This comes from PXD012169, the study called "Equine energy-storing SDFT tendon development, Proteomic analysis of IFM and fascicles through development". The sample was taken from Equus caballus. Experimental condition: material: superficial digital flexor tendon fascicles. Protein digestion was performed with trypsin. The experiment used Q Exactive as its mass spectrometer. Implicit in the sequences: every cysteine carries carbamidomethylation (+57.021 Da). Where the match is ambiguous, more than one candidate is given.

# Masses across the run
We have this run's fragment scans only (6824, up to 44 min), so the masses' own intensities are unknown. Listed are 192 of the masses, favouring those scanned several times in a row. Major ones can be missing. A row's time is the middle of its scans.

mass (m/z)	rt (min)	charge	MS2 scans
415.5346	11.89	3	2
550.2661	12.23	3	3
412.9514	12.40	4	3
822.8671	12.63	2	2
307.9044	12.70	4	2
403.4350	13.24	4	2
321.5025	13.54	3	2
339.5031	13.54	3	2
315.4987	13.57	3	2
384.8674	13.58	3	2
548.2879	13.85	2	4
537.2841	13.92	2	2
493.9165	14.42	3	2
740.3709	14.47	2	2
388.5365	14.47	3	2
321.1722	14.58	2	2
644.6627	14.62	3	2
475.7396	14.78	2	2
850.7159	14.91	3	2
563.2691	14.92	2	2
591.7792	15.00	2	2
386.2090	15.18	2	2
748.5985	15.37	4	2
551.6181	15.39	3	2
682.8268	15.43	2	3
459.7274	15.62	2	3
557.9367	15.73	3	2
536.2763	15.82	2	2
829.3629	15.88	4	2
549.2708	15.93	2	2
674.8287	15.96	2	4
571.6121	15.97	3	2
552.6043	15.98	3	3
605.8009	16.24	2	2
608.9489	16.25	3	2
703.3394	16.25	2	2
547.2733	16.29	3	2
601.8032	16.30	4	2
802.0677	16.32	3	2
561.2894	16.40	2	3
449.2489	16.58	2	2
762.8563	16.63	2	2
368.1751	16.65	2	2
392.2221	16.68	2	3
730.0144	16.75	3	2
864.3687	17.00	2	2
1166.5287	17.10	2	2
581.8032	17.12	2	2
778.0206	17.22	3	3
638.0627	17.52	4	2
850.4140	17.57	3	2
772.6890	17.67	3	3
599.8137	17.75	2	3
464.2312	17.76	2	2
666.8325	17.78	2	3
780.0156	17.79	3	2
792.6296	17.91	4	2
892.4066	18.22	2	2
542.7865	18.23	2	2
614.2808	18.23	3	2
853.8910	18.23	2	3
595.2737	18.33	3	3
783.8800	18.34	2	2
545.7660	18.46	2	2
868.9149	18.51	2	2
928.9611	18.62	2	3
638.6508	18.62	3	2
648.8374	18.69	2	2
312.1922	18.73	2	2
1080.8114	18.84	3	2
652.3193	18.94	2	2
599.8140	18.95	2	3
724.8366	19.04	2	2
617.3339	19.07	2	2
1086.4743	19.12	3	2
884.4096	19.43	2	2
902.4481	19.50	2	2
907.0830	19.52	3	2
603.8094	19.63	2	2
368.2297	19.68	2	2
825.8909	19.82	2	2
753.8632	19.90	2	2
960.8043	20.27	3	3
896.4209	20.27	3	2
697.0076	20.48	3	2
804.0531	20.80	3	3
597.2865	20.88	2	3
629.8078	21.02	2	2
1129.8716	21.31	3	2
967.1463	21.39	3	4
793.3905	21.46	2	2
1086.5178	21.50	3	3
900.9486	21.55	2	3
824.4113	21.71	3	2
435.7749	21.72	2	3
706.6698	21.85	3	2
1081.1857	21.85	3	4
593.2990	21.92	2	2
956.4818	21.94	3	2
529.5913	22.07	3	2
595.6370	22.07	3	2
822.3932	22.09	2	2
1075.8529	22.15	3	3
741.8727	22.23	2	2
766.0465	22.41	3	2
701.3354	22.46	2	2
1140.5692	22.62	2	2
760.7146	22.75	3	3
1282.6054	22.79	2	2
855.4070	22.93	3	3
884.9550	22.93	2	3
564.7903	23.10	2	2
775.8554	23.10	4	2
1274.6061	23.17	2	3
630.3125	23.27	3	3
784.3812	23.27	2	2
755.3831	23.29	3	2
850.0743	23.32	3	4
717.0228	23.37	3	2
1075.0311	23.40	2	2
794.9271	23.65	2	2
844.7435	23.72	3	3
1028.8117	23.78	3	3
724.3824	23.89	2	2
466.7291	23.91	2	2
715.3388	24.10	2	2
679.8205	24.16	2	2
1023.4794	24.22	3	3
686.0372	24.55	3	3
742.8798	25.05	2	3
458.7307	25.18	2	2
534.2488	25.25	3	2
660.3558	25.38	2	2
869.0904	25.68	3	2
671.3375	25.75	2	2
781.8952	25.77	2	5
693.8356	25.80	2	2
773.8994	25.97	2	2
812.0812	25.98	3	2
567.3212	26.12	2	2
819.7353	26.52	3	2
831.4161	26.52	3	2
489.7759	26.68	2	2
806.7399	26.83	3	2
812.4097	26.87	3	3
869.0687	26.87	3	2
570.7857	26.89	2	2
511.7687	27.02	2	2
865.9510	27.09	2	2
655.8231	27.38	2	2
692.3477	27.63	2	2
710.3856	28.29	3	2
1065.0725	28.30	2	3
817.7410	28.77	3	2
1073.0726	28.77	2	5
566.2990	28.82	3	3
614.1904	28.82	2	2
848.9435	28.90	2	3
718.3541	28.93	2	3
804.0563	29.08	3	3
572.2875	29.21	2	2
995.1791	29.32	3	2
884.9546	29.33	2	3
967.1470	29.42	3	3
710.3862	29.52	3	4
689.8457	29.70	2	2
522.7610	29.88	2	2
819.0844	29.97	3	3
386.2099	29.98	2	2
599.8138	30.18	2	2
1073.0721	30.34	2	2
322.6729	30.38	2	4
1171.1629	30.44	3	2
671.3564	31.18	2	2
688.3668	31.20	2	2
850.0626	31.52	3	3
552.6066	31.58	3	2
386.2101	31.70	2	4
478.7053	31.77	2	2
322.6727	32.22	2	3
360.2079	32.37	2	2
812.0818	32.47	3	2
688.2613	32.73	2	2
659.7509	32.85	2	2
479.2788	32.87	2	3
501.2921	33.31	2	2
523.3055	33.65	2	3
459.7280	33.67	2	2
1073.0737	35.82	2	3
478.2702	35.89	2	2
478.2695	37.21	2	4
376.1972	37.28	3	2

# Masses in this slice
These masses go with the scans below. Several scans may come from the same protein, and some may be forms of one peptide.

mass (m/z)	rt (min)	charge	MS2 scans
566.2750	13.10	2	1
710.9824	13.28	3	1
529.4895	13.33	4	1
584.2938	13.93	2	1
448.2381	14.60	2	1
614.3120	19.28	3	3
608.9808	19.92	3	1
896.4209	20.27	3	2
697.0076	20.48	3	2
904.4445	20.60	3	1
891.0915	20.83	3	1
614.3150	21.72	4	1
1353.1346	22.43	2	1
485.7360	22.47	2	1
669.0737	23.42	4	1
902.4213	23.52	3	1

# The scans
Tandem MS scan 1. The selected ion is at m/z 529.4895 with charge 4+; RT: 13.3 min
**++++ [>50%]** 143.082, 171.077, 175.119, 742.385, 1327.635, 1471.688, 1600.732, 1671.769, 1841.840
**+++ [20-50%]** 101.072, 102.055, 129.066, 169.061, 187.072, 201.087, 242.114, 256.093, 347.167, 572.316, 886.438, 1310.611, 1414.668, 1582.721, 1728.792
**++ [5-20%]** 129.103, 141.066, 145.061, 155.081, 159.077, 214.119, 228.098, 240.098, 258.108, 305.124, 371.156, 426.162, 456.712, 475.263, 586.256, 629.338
Peak assignments:
* 175.12 = y1
* 347.17 = y3
* 475.26 = y4
* 572.32 = y5
* 629.34 = y6
* 742.39 = y7
* 886.44 = y9
* 1327.64 = y13
* 1414.67 = y14
* 1471.69 = y15
* 1600.73 = y16
* 1671.77 = y17
* 1728.79 = y18
* 1841.84 = y19
* 187.07 = b2
* 1310.61 = y13-NH3
* 1582.72 = y16-H2O
* 169.06 = b2-H2O
* 256.09 = b3-H2O
* 426.16 = b5-H2O
* 102.06 = a1
* 159.08 = a2
* 101.07 = int GA-CO
* 129.07 = int GA
* 143.08 = int P(+15.99)G-CO
* 145.06 = int GS
* 155.08 = int GP
* 171.08 = int P(+15.99)G
* 201.09 = int SP(+15.99)
* 240.10 = int GSP(+15.99)-H2O
* 242.11 = int P(+15.99)GA
* 258.11 = int GSP(+15.99)
* 371.16 = int P(+15.99)GAE
* 586.26 = int P(+15.99)GRDGS
Peptide call: EGSP(+15.99)GAEGSP(+15.99)GRDGSP(+15.99)GPKGDR, 70%; or another sequence or form, 30%
Protein: Collagen type I alpha 1 chain (COL1A1, A0A9L0RB71), if the peptide is right

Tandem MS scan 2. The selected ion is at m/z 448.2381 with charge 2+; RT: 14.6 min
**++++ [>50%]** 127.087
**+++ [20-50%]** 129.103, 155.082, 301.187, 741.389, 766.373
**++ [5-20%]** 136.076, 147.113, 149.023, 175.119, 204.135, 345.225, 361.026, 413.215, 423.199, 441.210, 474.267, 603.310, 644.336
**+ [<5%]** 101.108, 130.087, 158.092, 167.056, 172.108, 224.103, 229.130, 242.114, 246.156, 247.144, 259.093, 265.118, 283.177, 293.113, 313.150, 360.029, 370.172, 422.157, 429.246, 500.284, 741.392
Peak assignments:
* 147.11 = y1
* 204.14 = y2
* 301.19 = y3
* 429.25 = y5
* 500.28 = y6
* 644.34 = y8
* 741.39 = y9
* 155.08 = b2
* 129.10 = y1-H2O
* 130.09 = y1-NH3
* 283.18 = y3-H2O
* 127.09 = a2
* 224.10 = int PGS-H2O
* 242.11 = int PGS
* 313.15 = int PGSA
* 370.17 = int PGSAG
* 441.21 = int PGSAGA
* 101.11 = immonium K
Peptide call: GPPGSAGAPGK, 99%
Protein: Collagen type I alpha 1 chain (COL1A1, A0A9L0RB71)

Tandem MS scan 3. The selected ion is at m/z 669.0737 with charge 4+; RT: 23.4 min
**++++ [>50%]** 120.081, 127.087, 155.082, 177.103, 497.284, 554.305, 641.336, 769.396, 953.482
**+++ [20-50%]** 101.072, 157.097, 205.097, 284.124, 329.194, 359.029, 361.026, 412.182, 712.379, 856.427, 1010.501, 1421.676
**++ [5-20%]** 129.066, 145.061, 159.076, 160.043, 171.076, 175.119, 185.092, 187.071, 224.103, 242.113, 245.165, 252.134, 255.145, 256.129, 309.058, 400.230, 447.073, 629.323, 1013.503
Peak assignments:
* 175.12 = y1
* 329.19 = y3
* 400.23 = y4
* 497.28 = y5
* 554.31 = y6
* 641.34 = y7
* 712.38 = y8
* 769.40 = y9
* 856.43 = y10
* 953.48 = y11
* 1010.50 = y12
* 1421.68 = y16
* 205.10 = b2
* 255.15 = y2-NH3
* 177.10 = a2
* 127.09 = int GP-CO
* 129.07 = int GA
* 145.06 = int SG
* 155.08 = int GP
* 157.10 = int SP-CO
* 159.08 = int AS
* 171.08 = int P(+15.99)G
* 185.09 = int SP
* 187.07 = int GE
* 224.10 = int PGS-H2O
* 242.11 = int PGS
* 252.13 = int GPP
* 284.12 = int PGE
* 412.18 = int PGEQ
* 101.07 = immonium Q
* 120.08 = immonium F
Peptide call: GFSGLQGPP(+15.99)GPPGSPGEQGPSGASGPAGPR, 15%; or GFSGLQGPPGPP(+15.99)GSPGEQGPSGASGPAGPR, 15%; or GFSGLQGPPGPPGSP(+15.99)GEQGPSGASGPAGPR, 10%; or another sequence or form, 60%
Too few site-determining ions to place the modification firmly.
Protein: Collagen type I alpha 1 chain (COL1A1, A0A9L0RB71), if the peptide is right

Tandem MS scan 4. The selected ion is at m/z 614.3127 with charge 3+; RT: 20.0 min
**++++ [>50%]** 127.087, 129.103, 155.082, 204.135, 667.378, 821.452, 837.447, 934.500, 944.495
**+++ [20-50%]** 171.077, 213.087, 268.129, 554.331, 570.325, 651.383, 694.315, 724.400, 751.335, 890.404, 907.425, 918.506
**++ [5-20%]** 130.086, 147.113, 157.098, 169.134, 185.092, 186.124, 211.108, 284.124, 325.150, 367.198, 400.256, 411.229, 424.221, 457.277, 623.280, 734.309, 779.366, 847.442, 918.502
Peak assignments:
* 147.11 = y1
* 204.14 = y2
* 400.26 = y4
* 457.28 = y5
* 570.33 = y6
* 667.38 = y7
* 724.40 = y8
* 837.45 = y9
* 934.50 = y10
* 157.10 = b2
* 367.20 = b4
* 424.22 = b5
* 779.37 = b9
* 907.43 = b11
* 130.09 = y1-NH3
* 186.12 = y2-H2O
* 890.40 = b11-NH3
* 129.10 = a2
* 127.09 = int GP-CO
* 155.08 = int GP
* 171.08 = int P(+15.99)G
* 185.09 = int PS
* 211.11 = int PP(+15.99)
* 268.13 = int GPP(+15.99)
* 325.15 = int GPP(+15.99)G
Peptide call: VGPP(+15.99)GPSGNAGPP(+15.99)GPP(+15.99)GPVGK, 50%; or VGPP(+15.99)GPSGNAGP(+15.99)PGPP(+15.99)GPVGK, 15%; or another sequence or form, 35%
Too few site-determining ions to place the modification firmly.
Protein: Collagen type I alpha 1 chain (COL1A1, A0A9L0RB71), if the peptide is right

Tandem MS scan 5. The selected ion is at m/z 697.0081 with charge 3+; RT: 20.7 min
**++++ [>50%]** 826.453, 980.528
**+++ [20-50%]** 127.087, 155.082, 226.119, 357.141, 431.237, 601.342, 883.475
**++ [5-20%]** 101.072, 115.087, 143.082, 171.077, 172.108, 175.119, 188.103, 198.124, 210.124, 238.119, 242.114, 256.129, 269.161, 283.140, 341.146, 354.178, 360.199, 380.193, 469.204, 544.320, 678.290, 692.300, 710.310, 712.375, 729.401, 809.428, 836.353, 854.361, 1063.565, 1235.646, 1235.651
Peak assignments:
* 175.12 = y1
* 360.20 = y3
* 431.24 = y4
* 544.32 = y5
* 601.34 = y6
* 729.40 = y7
* 826.45 = y8
* 883.48 = y9
* 980.53 = y10
* 1235.65 = y13
* 854.36 = b11
* 712.38 = y7-NH3
* 809.43 = y8-NH3
* 1063.57 = y11-H2O
* 836.35 = b11-H2O
* 127.09 = int GP-CO
* 143.08 = int P(+15.99)G-CO
* 155.08 = int GP
* 171.08 = int P(+15.99)G
* 198.12 = int PQ-CO
* 226.12 = int PQ
* 238.12 = int PGT-H2O
* 242.11 = int P(+15.99)GA
* 256.13 = int PGT
* 283.14 = int GPQ
* 341.15 = int ADGP
* 357.14 = int P(+15.99)GAD
* 380.19 = int PGPQ
* 101.07 = immonium Q
Peptide call: GSP(+15.99)GADGPAGAPGTPGPQGIAGQR, 25%; or another sequence or form, 75%
Protein: Collagen type I alpha 1 chain (COL1A1, A0A9L0RB71), if the peptide is right

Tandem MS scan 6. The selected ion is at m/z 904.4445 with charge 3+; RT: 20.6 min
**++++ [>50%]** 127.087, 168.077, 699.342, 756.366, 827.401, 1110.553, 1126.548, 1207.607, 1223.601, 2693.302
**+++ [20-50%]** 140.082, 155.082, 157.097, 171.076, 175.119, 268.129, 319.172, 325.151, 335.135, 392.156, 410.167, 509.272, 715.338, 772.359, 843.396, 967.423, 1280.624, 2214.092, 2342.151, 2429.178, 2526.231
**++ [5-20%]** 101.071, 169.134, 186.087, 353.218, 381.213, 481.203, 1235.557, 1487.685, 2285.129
Peak assignments: no assignments
Peptide call: no peptide assigned

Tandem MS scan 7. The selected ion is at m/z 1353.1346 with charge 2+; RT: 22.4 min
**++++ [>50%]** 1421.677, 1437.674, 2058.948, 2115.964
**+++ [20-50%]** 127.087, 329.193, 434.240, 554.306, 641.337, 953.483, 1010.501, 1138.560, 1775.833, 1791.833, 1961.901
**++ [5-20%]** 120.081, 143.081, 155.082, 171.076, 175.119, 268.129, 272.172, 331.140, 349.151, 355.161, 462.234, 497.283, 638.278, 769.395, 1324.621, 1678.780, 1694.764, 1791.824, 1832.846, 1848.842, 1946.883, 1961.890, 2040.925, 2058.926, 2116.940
Peak assignments:
* 175.12 = y1
* 272.17 = y2
* 329.19 = y3
* 497.28 = y5
* 554.31 = y6
* 641.34 = y7
* 769.40 = y9
* 953.48 = y11
* 1010.50 = y12
* 1138.56 = y13
* 1324.62 = y15
* 1437.67 = y16
* 1694.76 = y19
* 1791.82 = y20
* 1848.84 = y21
* 1961.89 = y22
* 2058.95 = y23
* 2115.96 = y24
* 349.15 = b4
* 462.23 = b5
* 2040.93 = y23-H2O
* 331.14 = b4-H2O
* 434.24 = a5
* 127.09 = int GP-CO
* 143.08 = int P(+15.99)G-CO
* 155.08 = int GP
* 171.08 = int P(+15.99)G
* 268.13 = int GPP(+15.99)
* 355.16 = int PP(+15.99)GS
* 120.08 = immonium F
Peptide call: GFSGLQGPP(+15.99)GPP(+15.99)GSP(+15.99)GEQGPSGASGPAGPR, 60%; or GFSGLQGPP(+15.99)GP(+15.99)P(+15.99)GSPGEQGPSGASGPAGPR, 5%; or GFSGLQGPP(+15.99)GP(+15.99)PGSP(+15.99)GEQGPSGASGPAGPR, 5%; or another sequence or form, 30%
Too few site-determining ions to place the modification firmly.
Protein: Collagen type I alpha 1 chain (COL1A1, A0A9L0RB71), if the peptide is right

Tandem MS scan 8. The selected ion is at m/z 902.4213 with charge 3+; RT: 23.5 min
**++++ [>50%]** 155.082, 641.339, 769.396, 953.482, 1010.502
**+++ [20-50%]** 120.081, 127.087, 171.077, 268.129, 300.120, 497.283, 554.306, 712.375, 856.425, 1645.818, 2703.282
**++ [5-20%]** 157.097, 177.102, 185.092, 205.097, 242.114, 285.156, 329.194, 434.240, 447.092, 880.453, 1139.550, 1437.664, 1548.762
Peak assignments:
* 329.19 = y3
* 497.28 = y5
* 554.31 = y6
* 641.34 = y7
* 712.38 = y8
* 769.40 = y9
* 856.43 = y10
* 953.48 = y11
* 1010.50 = y12
* 1437.66 = y16
* 205.10 = b2
* 177.10 = a2
* 127.09 = int GP-CO
* 155.08 = int GP
* 157.10 = int PS-CO
* 171.08 = int P(+15.99)G
* 185.09 = int PS
* 242.11 = int GPS
* 268.13 = int GPP(+15.99)
* 300.12 = int P(+15.99)GE
* 120.08 = immonium F
Peptide call: GFSGLQGPP(+15.99)GPP(+15.99)GSP(+15.99)GEQGPSGASGPAGPR, 30%; or another sequence or form, 70%
Protein: Collagen type I alpha 1 chain (COL1A1, A0A9L0RB71), if the peptide is right

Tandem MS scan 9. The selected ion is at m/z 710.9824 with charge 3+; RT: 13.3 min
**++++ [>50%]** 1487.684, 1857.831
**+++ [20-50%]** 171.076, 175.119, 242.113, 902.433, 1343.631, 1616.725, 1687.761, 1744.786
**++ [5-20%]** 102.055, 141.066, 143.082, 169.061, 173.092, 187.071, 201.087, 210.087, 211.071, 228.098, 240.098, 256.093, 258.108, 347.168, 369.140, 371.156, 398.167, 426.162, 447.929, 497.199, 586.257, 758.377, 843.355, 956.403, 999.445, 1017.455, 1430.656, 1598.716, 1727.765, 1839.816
Peak assignments:
* 175.12 = y1
* 347.17 = y3
* 758.38 = y7
* 902.43 = y9
* 1017.46 = y10
* 1343.63 = y13
* 1430.66 = y14
* 1487.68 = y15
* 1616.73 = y16
* 1687.76 = y17
* 1744.79 = y18
* 1857.83 = y19
* 187.07 = b2
* 999.45 = y10-H2O
* 1598.72 = y16-H2O
* 1727.77 = y18-NH3
* 1839.82 = y19-H2O
* 169.06 = b2-H2O
* 256.09 = b3-H2O
* 369.14 = b4-H2O
* 426.16 = b5-H2O
* 497.20 = b6-H2O
* 102.06 = a1
* 143.08 = int P(+15.99)G-CO
* 171.08 = int P(+15.99)G
* 173.09 = int SP(+15.99)-CO
* 201.09 = int SP(+15.99)
* 240.10 = int GSP(+15.99)-H2O
* 242.11 = int P(+15.99)GA
* 258.11 = int GSP(+15.99)
* 371.16 = int P(+15.99)GAE
* 586.26 = int P(+15.99)GRDGS
Peptide call: EGSP(+15.99)GAEGSP(+15.99)GRDGSP(+15.99)GP(+15.99)KGDR, 75%; or another sequence or form, 25%
Protein: Collagen type I alpha 1 chain (COL1A1, A0A9L0RB71), if the peptide is right

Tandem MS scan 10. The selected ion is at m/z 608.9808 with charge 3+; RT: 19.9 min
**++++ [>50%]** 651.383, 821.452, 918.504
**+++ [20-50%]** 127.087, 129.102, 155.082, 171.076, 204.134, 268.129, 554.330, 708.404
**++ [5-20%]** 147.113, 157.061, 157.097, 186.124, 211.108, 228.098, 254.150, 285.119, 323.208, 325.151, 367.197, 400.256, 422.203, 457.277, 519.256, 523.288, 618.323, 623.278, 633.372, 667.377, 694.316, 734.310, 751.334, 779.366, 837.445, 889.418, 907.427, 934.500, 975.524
Peak assignments:
* 147.11 = y1
* 204.13 = y2
* 400.26 = y4
* 457.28 = y5
* 554.33 = y6
* 651.38 = y7
* 708.40 = y8
* 821.45 = y9
* 918.50 = y10
* 975.52 = y11
* 157.10 = b2
* 254.15 = b3
* 367.20 = b4
* 779.37 = b9
* 907.43 = b11
* 186.12 = y2-H2O
* 889.42 = b11-H2O
* 129.10 = a2
* 127.09 = int GP-CO
* 155.08 = int GP
* 171.08 = int P(+15.99)G
* 211.11 = int PP(+15.99)
* 268.13 = int GPP(+15.99)
* 325.15 = int GPP(+15.99)G
* 422.20 = int P(+15.99)GPPG
* 519.26 = int PP(+15.99)GPPG
Peptide call: VGPP(+15.99)GPSGNAGPP(+15.99)GPPGPVGK, 70%; or another sequence or form, 30%
Protein: Collagen type I alpha 1 chain (COL1A1, A0A9L0RB71), if the peptide is right

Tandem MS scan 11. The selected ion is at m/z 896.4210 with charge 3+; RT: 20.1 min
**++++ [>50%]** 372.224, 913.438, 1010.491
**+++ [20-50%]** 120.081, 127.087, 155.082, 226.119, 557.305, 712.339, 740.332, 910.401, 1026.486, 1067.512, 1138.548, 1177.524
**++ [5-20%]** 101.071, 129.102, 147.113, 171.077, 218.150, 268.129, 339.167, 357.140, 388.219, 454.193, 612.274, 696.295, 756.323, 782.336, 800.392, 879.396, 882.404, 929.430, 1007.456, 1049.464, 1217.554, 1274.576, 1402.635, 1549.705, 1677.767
Peak assignments: no assignments
Peptide call: unassigned

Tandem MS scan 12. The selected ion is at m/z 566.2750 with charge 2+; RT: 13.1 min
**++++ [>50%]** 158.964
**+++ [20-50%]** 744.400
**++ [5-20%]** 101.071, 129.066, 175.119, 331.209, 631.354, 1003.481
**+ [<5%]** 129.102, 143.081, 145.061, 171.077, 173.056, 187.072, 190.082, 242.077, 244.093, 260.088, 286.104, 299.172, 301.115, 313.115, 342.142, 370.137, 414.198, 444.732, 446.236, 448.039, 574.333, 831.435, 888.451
Peak assignments:
* 175.12 = y1
* 331.21 = y3
* 446.24 = y4
* 574.33 = y5
* 631.35 = y6
* 744.40 = y7
* 831.44 = y8
* 888.45 = y9
* 444.73 = y9++
* 1003.48 = y10
* 129.07 = b2
* 244.09 = b3
* 301.12 = b4
* 370.14 = b5-H2O
* 101.07 = a2
* 143.08 = int P(+15.99)G-CO
* 145.06 = int GS
* 171.08 = int P(+15.99)G
* 173.06 = int DG
* 187.07 = int AD
* 242.08 = int DGS-H2O
* 260.09 = int DGS
* 299.17 = int P(+15.99)GK
* 414.20 = int P(+15.99)GKD
Peptide call: GADGSP(+15.99)GKDGVR, 90%
Protein: Collagen type I alpha 1 chain (COL1A1, A0A9L0RB71)

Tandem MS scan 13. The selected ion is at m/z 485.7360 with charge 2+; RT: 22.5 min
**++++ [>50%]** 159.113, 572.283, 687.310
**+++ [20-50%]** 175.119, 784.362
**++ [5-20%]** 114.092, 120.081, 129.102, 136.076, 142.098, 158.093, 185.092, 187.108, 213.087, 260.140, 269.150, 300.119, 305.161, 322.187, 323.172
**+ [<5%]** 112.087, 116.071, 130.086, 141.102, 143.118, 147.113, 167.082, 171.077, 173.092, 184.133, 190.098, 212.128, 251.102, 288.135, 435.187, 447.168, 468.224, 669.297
Peak assignments:
* 175.12 = y1
* 322.19 = y2
* 572.28 = y4
* 687.31 = y5
* 784.36 = y6
* 187.11 = b2
* 158.09 = y1-NH3
* 305.16 = y2-NH3
* 468.22 = y3-NH3
* 669.30 = y5-H2O
* 159.11 = a2
* 185.09 = int PD-CO
* 213.09 = int PD
* 251.10 = int SY
* 300.12 = int PDS
* 112.09 = immonium R-NH3
* 120.08 = immonium F
* 136.08 = immonium Y
Peptide call: SVPDSYFR, 99%
Protein: Fibromodulin (FMOD, A2Q126)

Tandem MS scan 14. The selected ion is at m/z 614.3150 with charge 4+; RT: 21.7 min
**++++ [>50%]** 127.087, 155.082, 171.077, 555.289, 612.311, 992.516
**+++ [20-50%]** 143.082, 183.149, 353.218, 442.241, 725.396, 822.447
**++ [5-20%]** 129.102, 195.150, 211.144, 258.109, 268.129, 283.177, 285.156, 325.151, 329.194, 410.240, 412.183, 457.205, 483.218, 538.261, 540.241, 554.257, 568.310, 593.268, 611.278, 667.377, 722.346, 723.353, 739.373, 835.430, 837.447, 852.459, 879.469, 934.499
Peak assignments:
* 329.19 = y3
* 442.24 = y4
* 555.29 = y5
* 612.31 = y6
* 725.40 = y7
* 822.45 = y8
* 879.47 = y9
* 992.52 = y10
* 155.08 = b2
* 268.13 = b3
* 325.15 = b4
* 412.18 = b5
* 483.22 = b6
* 540.24 = b7
* 611.28 = b8
* 538.26 = y5-NH3
* 593.27 = b8-H2O
* 723.35 = b17-NH3++
* 127.09 = a2
* 143.08 = int P(+15.99)G-CO
* 171.08 = int P(+15.99)G
* 183.15 = int PI-CO
* 211.14 = int PI
* 258.11 = int P(+15.99)GS
* 283.18 = int PGK
* 285.16 = int GLN
* 457.21 = int P(+15.99)GSAGA
* 568.31 = int PGKDGL
Peptide call: GPP(+15.99)GSAGAPGKDGLNGLP(+15.99)GPIGP(+15.99)P(+15.99)GPR, 65%; or another sequence or form, 35%
Protein: Collagen type I alpha 1 chain (COL1A1, A0A9L0RB71), if the peptide is right

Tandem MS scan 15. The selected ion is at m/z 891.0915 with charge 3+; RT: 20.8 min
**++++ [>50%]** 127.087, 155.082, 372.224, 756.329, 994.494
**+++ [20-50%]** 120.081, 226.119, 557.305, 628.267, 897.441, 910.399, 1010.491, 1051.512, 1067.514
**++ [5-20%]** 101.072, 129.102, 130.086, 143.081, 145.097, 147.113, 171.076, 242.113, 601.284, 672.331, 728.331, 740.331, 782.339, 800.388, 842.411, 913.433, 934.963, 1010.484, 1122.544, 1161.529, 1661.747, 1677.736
Peak assignments: no assignments
Peptide call: no confident match

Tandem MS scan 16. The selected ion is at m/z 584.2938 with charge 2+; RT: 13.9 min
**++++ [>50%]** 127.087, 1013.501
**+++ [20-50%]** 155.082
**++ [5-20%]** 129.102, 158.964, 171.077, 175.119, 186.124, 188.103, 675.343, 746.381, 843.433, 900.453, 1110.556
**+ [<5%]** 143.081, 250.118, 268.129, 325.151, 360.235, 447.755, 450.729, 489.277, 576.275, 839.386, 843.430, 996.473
Peak assignments:
* 175.12 = y1
* 489.28 = y4
* 843.43 = y8
* 900.45 = y9
* 450.73 = y9++
* 1013.50 = y10
* 1110.56 = y11
* 155.08 = b2
* 268.13 = b3
* 325.15 = b4
* 996.47 = y10-NH3
* 250.12 = b3-H2O
* 127.09 = a2
* 143.08 = int P(+15.99)G-CO
* 171.08 = int P(+15.99)G
* 186.12 = int KG
Peptide call: GPP(+15.99)GEAGPKGER, 90%
Protein: Collagen alpha-1(IX) chain (COL9A1, A0A5F5PXM9)

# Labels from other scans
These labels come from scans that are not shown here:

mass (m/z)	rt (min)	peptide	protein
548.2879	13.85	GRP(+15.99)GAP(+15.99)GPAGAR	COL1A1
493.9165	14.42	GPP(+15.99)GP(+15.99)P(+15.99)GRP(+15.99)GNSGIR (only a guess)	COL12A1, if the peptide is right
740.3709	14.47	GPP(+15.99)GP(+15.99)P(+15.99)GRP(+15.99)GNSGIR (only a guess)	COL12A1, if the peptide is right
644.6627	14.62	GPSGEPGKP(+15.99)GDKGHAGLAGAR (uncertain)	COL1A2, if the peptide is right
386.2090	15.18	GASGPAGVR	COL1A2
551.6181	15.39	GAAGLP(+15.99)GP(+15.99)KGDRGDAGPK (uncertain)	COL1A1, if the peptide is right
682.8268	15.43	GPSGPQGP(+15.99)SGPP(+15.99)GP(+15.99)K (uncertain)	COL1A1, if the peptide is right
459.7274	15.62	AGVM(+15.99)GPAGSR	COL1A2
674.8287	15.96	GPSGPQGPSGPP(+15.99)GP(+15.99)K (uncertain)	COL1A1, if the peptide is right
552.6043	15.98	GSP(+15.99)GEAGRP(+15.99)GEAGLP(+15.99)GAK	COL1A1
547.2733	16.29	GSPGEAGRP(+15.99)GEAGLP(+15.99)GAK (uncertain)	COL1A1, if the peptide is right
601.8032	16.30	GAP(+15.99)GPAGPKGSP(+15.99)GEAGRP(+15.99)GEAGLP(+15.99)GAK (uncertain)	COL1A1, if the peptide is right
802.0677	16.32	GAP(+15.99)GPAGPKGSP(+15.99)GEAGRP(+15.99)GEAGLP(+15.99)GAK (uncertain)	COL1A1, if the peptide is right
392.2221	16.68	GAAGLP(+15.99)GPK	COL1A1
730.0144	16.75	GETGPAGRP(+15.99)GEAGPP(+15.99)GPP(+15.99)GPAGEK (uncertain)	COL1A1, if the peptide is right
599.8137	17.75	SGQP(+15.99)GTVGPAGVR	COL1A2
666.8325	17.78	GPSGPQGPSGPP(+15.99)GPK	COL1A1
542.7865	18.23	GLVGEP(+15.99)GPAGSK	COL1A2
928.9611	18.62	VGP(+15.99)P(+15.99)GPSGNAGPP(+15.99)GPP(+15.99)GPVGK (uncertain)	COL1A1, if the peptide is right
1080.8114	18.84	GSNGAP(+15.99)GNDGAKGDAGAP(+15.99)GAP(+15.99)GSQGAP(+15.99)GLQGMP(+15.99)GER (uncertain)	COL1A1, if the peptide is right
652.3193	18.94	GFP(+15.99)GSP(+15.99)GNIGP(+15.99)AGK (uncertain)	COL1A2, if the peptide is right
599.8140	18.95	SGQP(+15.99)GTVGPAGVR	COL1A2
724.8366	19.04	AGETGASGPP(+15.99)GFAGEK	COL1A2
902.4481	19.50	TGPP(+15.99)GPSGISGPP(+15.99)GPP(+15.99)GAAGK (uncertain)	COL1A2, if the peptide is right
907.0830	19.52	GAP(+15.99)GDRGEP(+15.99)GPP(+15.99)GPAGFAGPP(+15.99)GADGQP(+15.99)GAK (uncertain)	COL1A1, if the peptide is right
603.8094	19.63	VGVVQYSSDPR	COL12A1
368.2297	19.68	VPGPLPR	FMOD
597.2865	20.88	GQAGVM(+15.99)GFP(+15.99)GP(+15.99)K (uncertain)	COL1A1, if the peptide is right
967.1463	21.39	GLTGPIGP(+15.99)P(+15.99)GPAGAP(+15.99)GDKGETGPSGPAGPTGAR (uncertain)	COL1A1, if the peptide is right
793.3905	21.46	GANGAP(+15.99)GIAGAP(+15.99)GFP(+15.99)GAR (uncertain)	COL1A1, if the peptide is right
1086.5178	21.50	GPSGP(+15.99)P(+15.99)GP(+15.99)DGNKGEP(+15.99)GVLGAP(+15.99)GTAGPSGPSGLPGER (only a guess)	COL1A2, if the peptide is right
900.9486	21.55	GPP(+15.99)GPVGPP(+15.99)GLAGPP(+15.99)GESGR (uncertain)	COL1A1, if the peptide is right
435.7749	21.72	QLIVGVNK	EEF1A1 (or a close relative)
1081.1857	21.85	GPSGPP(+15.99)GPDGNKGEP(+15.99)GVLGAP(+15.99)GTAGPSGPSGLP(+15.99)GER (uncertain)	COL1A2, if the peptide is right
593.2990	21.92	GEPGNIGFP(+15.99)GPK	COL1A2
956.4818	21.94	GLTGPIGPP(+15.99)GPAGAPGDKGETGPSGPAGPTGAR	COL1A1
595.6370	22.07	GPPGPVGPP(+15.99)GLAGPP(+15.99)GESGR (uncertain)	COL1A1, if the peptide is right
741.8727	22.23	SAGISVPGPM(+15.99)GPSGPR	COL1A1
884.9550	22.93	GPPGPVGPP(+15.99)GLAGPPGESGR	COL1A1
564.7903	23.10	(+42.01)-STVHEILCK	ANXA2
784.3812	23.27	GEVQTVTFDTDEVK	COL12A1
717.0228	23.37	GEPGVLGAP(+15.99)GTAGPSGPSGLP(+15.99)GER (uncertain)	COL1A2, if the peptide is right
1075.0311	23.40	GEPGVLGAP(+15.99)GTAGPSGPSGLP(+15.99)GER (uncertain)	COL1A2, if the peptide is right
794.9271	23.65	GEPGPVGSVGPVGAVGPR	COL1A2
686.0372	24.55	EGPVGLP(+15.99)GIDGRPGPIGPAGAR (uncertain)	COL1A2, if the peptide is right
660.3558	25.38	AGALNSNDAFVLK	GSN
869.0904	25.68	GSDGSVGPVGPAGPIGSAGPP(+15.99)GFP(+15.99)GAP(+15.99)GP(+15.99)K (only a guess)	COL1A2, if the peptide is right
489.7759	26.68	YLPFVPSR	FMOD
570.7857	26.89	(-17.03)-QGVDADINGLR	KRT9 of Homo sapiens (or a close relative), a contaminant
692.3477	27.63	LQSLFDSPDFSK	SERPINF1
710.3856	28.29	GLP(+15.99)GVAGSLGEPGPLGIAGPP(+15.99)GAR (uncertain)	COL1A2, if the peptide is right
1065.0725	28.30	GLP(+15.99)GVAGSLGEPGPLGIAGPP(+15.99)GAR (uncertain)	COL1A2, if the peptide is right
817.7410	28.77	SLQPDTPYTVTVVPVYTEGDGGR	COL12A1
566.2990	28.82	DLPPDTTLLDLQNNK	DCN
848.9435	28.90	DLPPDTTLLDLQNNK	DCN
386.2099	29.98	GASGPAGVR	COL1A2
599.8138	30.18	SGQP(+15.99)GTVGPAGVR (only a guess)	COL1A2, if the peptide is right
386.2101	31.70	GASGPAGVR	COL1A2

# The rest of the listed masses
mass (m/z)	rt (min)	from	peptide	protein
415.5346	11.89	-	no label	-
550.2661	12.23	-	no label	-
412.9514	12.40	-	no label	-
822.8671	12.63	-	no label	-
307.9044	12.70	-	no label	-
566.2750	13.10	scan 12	GADGSP(+15.99)GKDGVR	COL1A1
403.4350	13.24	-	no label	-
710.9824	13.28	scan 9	EGSP(+15.99)GAEGSP(+15.99)GRDGSP(+15.99)GP(+15.99)KGDR (uncertain)	COL1A1, if the peptide is right
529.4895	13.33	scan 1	EGSP(+15.99)GAEGSP(+15.99)GRDGSP(+15.99)GPKGDR (uncertain)	COL1A1, if the peptide is right
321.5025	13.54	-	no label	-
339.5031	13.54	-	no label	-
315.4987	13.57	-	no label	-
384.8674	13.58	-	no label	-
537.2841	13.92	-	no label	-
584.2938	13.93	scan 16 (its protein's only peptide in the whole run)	GPP(+15.99)GEAGPKGER	COL9A1 (rests on one peptide)
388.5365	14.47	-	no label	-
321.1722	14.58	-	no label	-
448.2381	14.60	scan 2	GPPGSAGAPGK	COL1A1
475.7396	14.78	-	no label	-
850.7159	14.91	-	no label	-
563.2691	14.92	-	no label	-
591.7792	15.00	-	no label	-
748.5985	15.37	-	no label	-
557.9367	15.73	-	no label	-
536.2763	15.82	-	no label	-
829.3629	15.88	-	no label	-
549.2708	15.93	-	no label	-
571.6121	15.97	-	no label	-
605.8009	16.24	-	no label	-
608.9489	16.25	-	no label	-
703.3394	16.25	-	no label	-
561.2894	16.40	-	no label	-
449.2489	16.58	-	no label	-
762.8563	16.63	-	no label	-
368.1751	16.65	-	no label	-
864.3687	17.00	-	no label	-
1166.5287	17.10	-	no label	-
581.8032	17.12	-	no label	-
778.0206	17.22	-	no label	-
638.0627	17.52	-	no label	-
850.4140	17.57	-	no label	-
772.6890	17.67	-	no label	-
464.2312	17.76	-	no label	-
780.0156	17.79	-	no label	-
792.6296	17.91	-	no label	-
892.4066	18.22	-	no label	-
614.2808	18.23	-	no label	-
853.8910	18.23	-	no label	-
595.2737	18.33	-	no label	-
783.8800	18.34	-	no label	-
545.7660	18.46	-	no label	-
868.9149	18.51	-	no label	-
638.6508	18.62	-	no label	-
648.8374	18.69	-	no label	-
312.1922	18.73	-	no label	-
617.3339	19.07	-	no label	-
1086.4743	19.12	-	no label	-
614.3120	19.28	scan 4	VGPP(+15.99)GPSGNAGPP(+15.99)GPP(+15.99)GPVGK (only a guess)	COL1A1, if the peptide is right
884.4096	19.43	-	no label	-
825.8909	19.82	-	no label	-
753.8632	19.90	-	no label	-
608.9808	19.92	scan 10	VGPP(+15.99)GPSGNAGPP(+15.99)GPPGPVGK (uncertain)	COL1A1, if the peptide is right
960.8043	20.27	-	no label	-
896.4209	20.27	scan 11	no label	-
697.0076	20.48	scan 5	GSP(+15.99)GADGPAGAPGTPGPQGIAGQR (only a guess)	COL1A1, if the peptide is right
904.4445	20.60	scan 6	no label	-
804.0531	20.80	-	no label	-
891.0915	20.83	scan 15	no label	-
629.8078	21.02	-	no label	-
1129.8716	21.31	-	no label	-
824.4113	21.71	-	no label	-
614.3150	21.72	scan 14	GPP(+15.99)GSAGAPGKDGLNGLP(+15.99)GPIGP(+15.99)P(+15.99)GPR (uncertain)	COL1A1, if the peptide is right
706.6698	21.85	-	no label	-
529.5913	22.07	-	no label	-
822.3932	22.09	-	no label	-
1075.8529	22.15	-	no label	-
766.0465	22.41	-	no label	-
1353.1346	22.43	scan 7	GFSGLQGPP(+15.99)GPP(+15.99)GSP(+15.99)GEQGPSGASGPAGPR (uncertain)	COL1A1, if the peptide is right
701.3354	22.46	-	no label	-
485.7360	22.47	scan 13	SVPDSYFR	FMOD
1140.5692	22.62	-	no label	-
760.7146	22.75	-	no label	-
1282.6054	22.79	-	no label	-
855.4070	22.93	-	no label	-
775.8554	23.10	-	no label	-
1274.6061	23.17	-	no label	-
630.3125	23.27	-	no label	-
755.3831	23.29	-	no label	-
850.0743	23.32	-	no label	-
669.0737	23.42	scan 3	GFSGLQGPP(+15.99)GPPGSPGEQGPSGASGPAGPR (only a guess)	COL1A1, if the peptide is right
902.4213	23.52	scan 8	GFSGLQGPP(+15.99)GPP(+15.99)GSP(+15.99)GEQGPSGASGPAGPR (only a guess)	COL1A1, if the peptide is right
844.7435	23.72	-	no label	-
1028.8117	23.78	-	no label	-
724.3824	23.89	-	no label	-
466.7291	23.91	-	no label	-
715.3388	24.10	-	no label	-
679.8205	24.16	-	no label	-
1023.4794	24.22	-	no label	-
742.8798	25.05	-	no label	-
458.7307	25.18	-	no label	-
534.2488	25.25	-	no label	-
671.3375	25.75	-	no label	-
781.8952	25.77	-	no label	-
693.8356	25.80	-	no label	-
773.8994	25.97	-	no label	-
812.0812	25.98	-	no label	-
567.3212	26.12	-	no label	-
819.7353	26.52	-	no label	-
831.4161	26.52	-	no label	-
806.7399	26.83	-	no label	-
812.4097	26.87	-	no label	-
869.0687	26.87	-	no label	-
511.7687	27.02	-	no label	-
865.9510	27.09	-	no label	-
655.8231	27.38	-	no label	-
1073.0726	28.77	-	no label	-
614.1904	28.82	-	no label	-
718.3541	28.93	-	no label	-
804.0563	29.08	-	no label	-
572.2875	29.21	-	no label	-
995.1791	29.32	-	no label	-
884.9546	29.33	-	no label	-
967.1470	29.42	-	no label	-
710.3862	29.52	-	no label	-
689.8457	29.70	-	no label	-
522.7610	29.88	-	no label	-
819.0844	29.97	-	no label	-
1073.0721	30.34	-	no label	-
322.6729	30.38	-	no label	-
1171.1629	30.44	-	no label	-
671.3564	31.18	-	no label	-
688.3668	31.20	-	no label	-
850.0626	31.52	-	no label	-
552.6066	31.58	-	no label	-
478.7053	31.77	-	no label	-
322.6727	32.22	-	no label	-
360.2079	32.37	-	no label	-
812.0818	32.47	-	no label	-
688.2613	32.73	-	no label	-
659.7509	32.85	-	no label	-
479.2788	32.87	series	probably an ethoxylated polymer, one of a series with steps of C2H4O	-
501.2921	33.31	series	probably an ethoxylated polymer, one of a series with steps of C2H4O	-
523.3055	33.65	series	probably an ethoxylated polymer, one of a series with steps of C2H4O	-
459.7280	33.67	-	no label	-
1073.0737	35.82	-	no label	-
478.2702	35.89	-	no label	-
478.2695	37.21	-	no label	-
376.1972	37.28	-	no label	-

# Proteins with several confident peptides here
- Scans 2 and 12: 2 peptides of Collagen type I alpha 1 chain (COL1A1, A0A9L0RB71). These scans cover residues 743-754 and 1133-1143 of its 1455 residues. Scans 1, 3, 4, 5, 7, 8, 9, 10 and 14 may belong here too.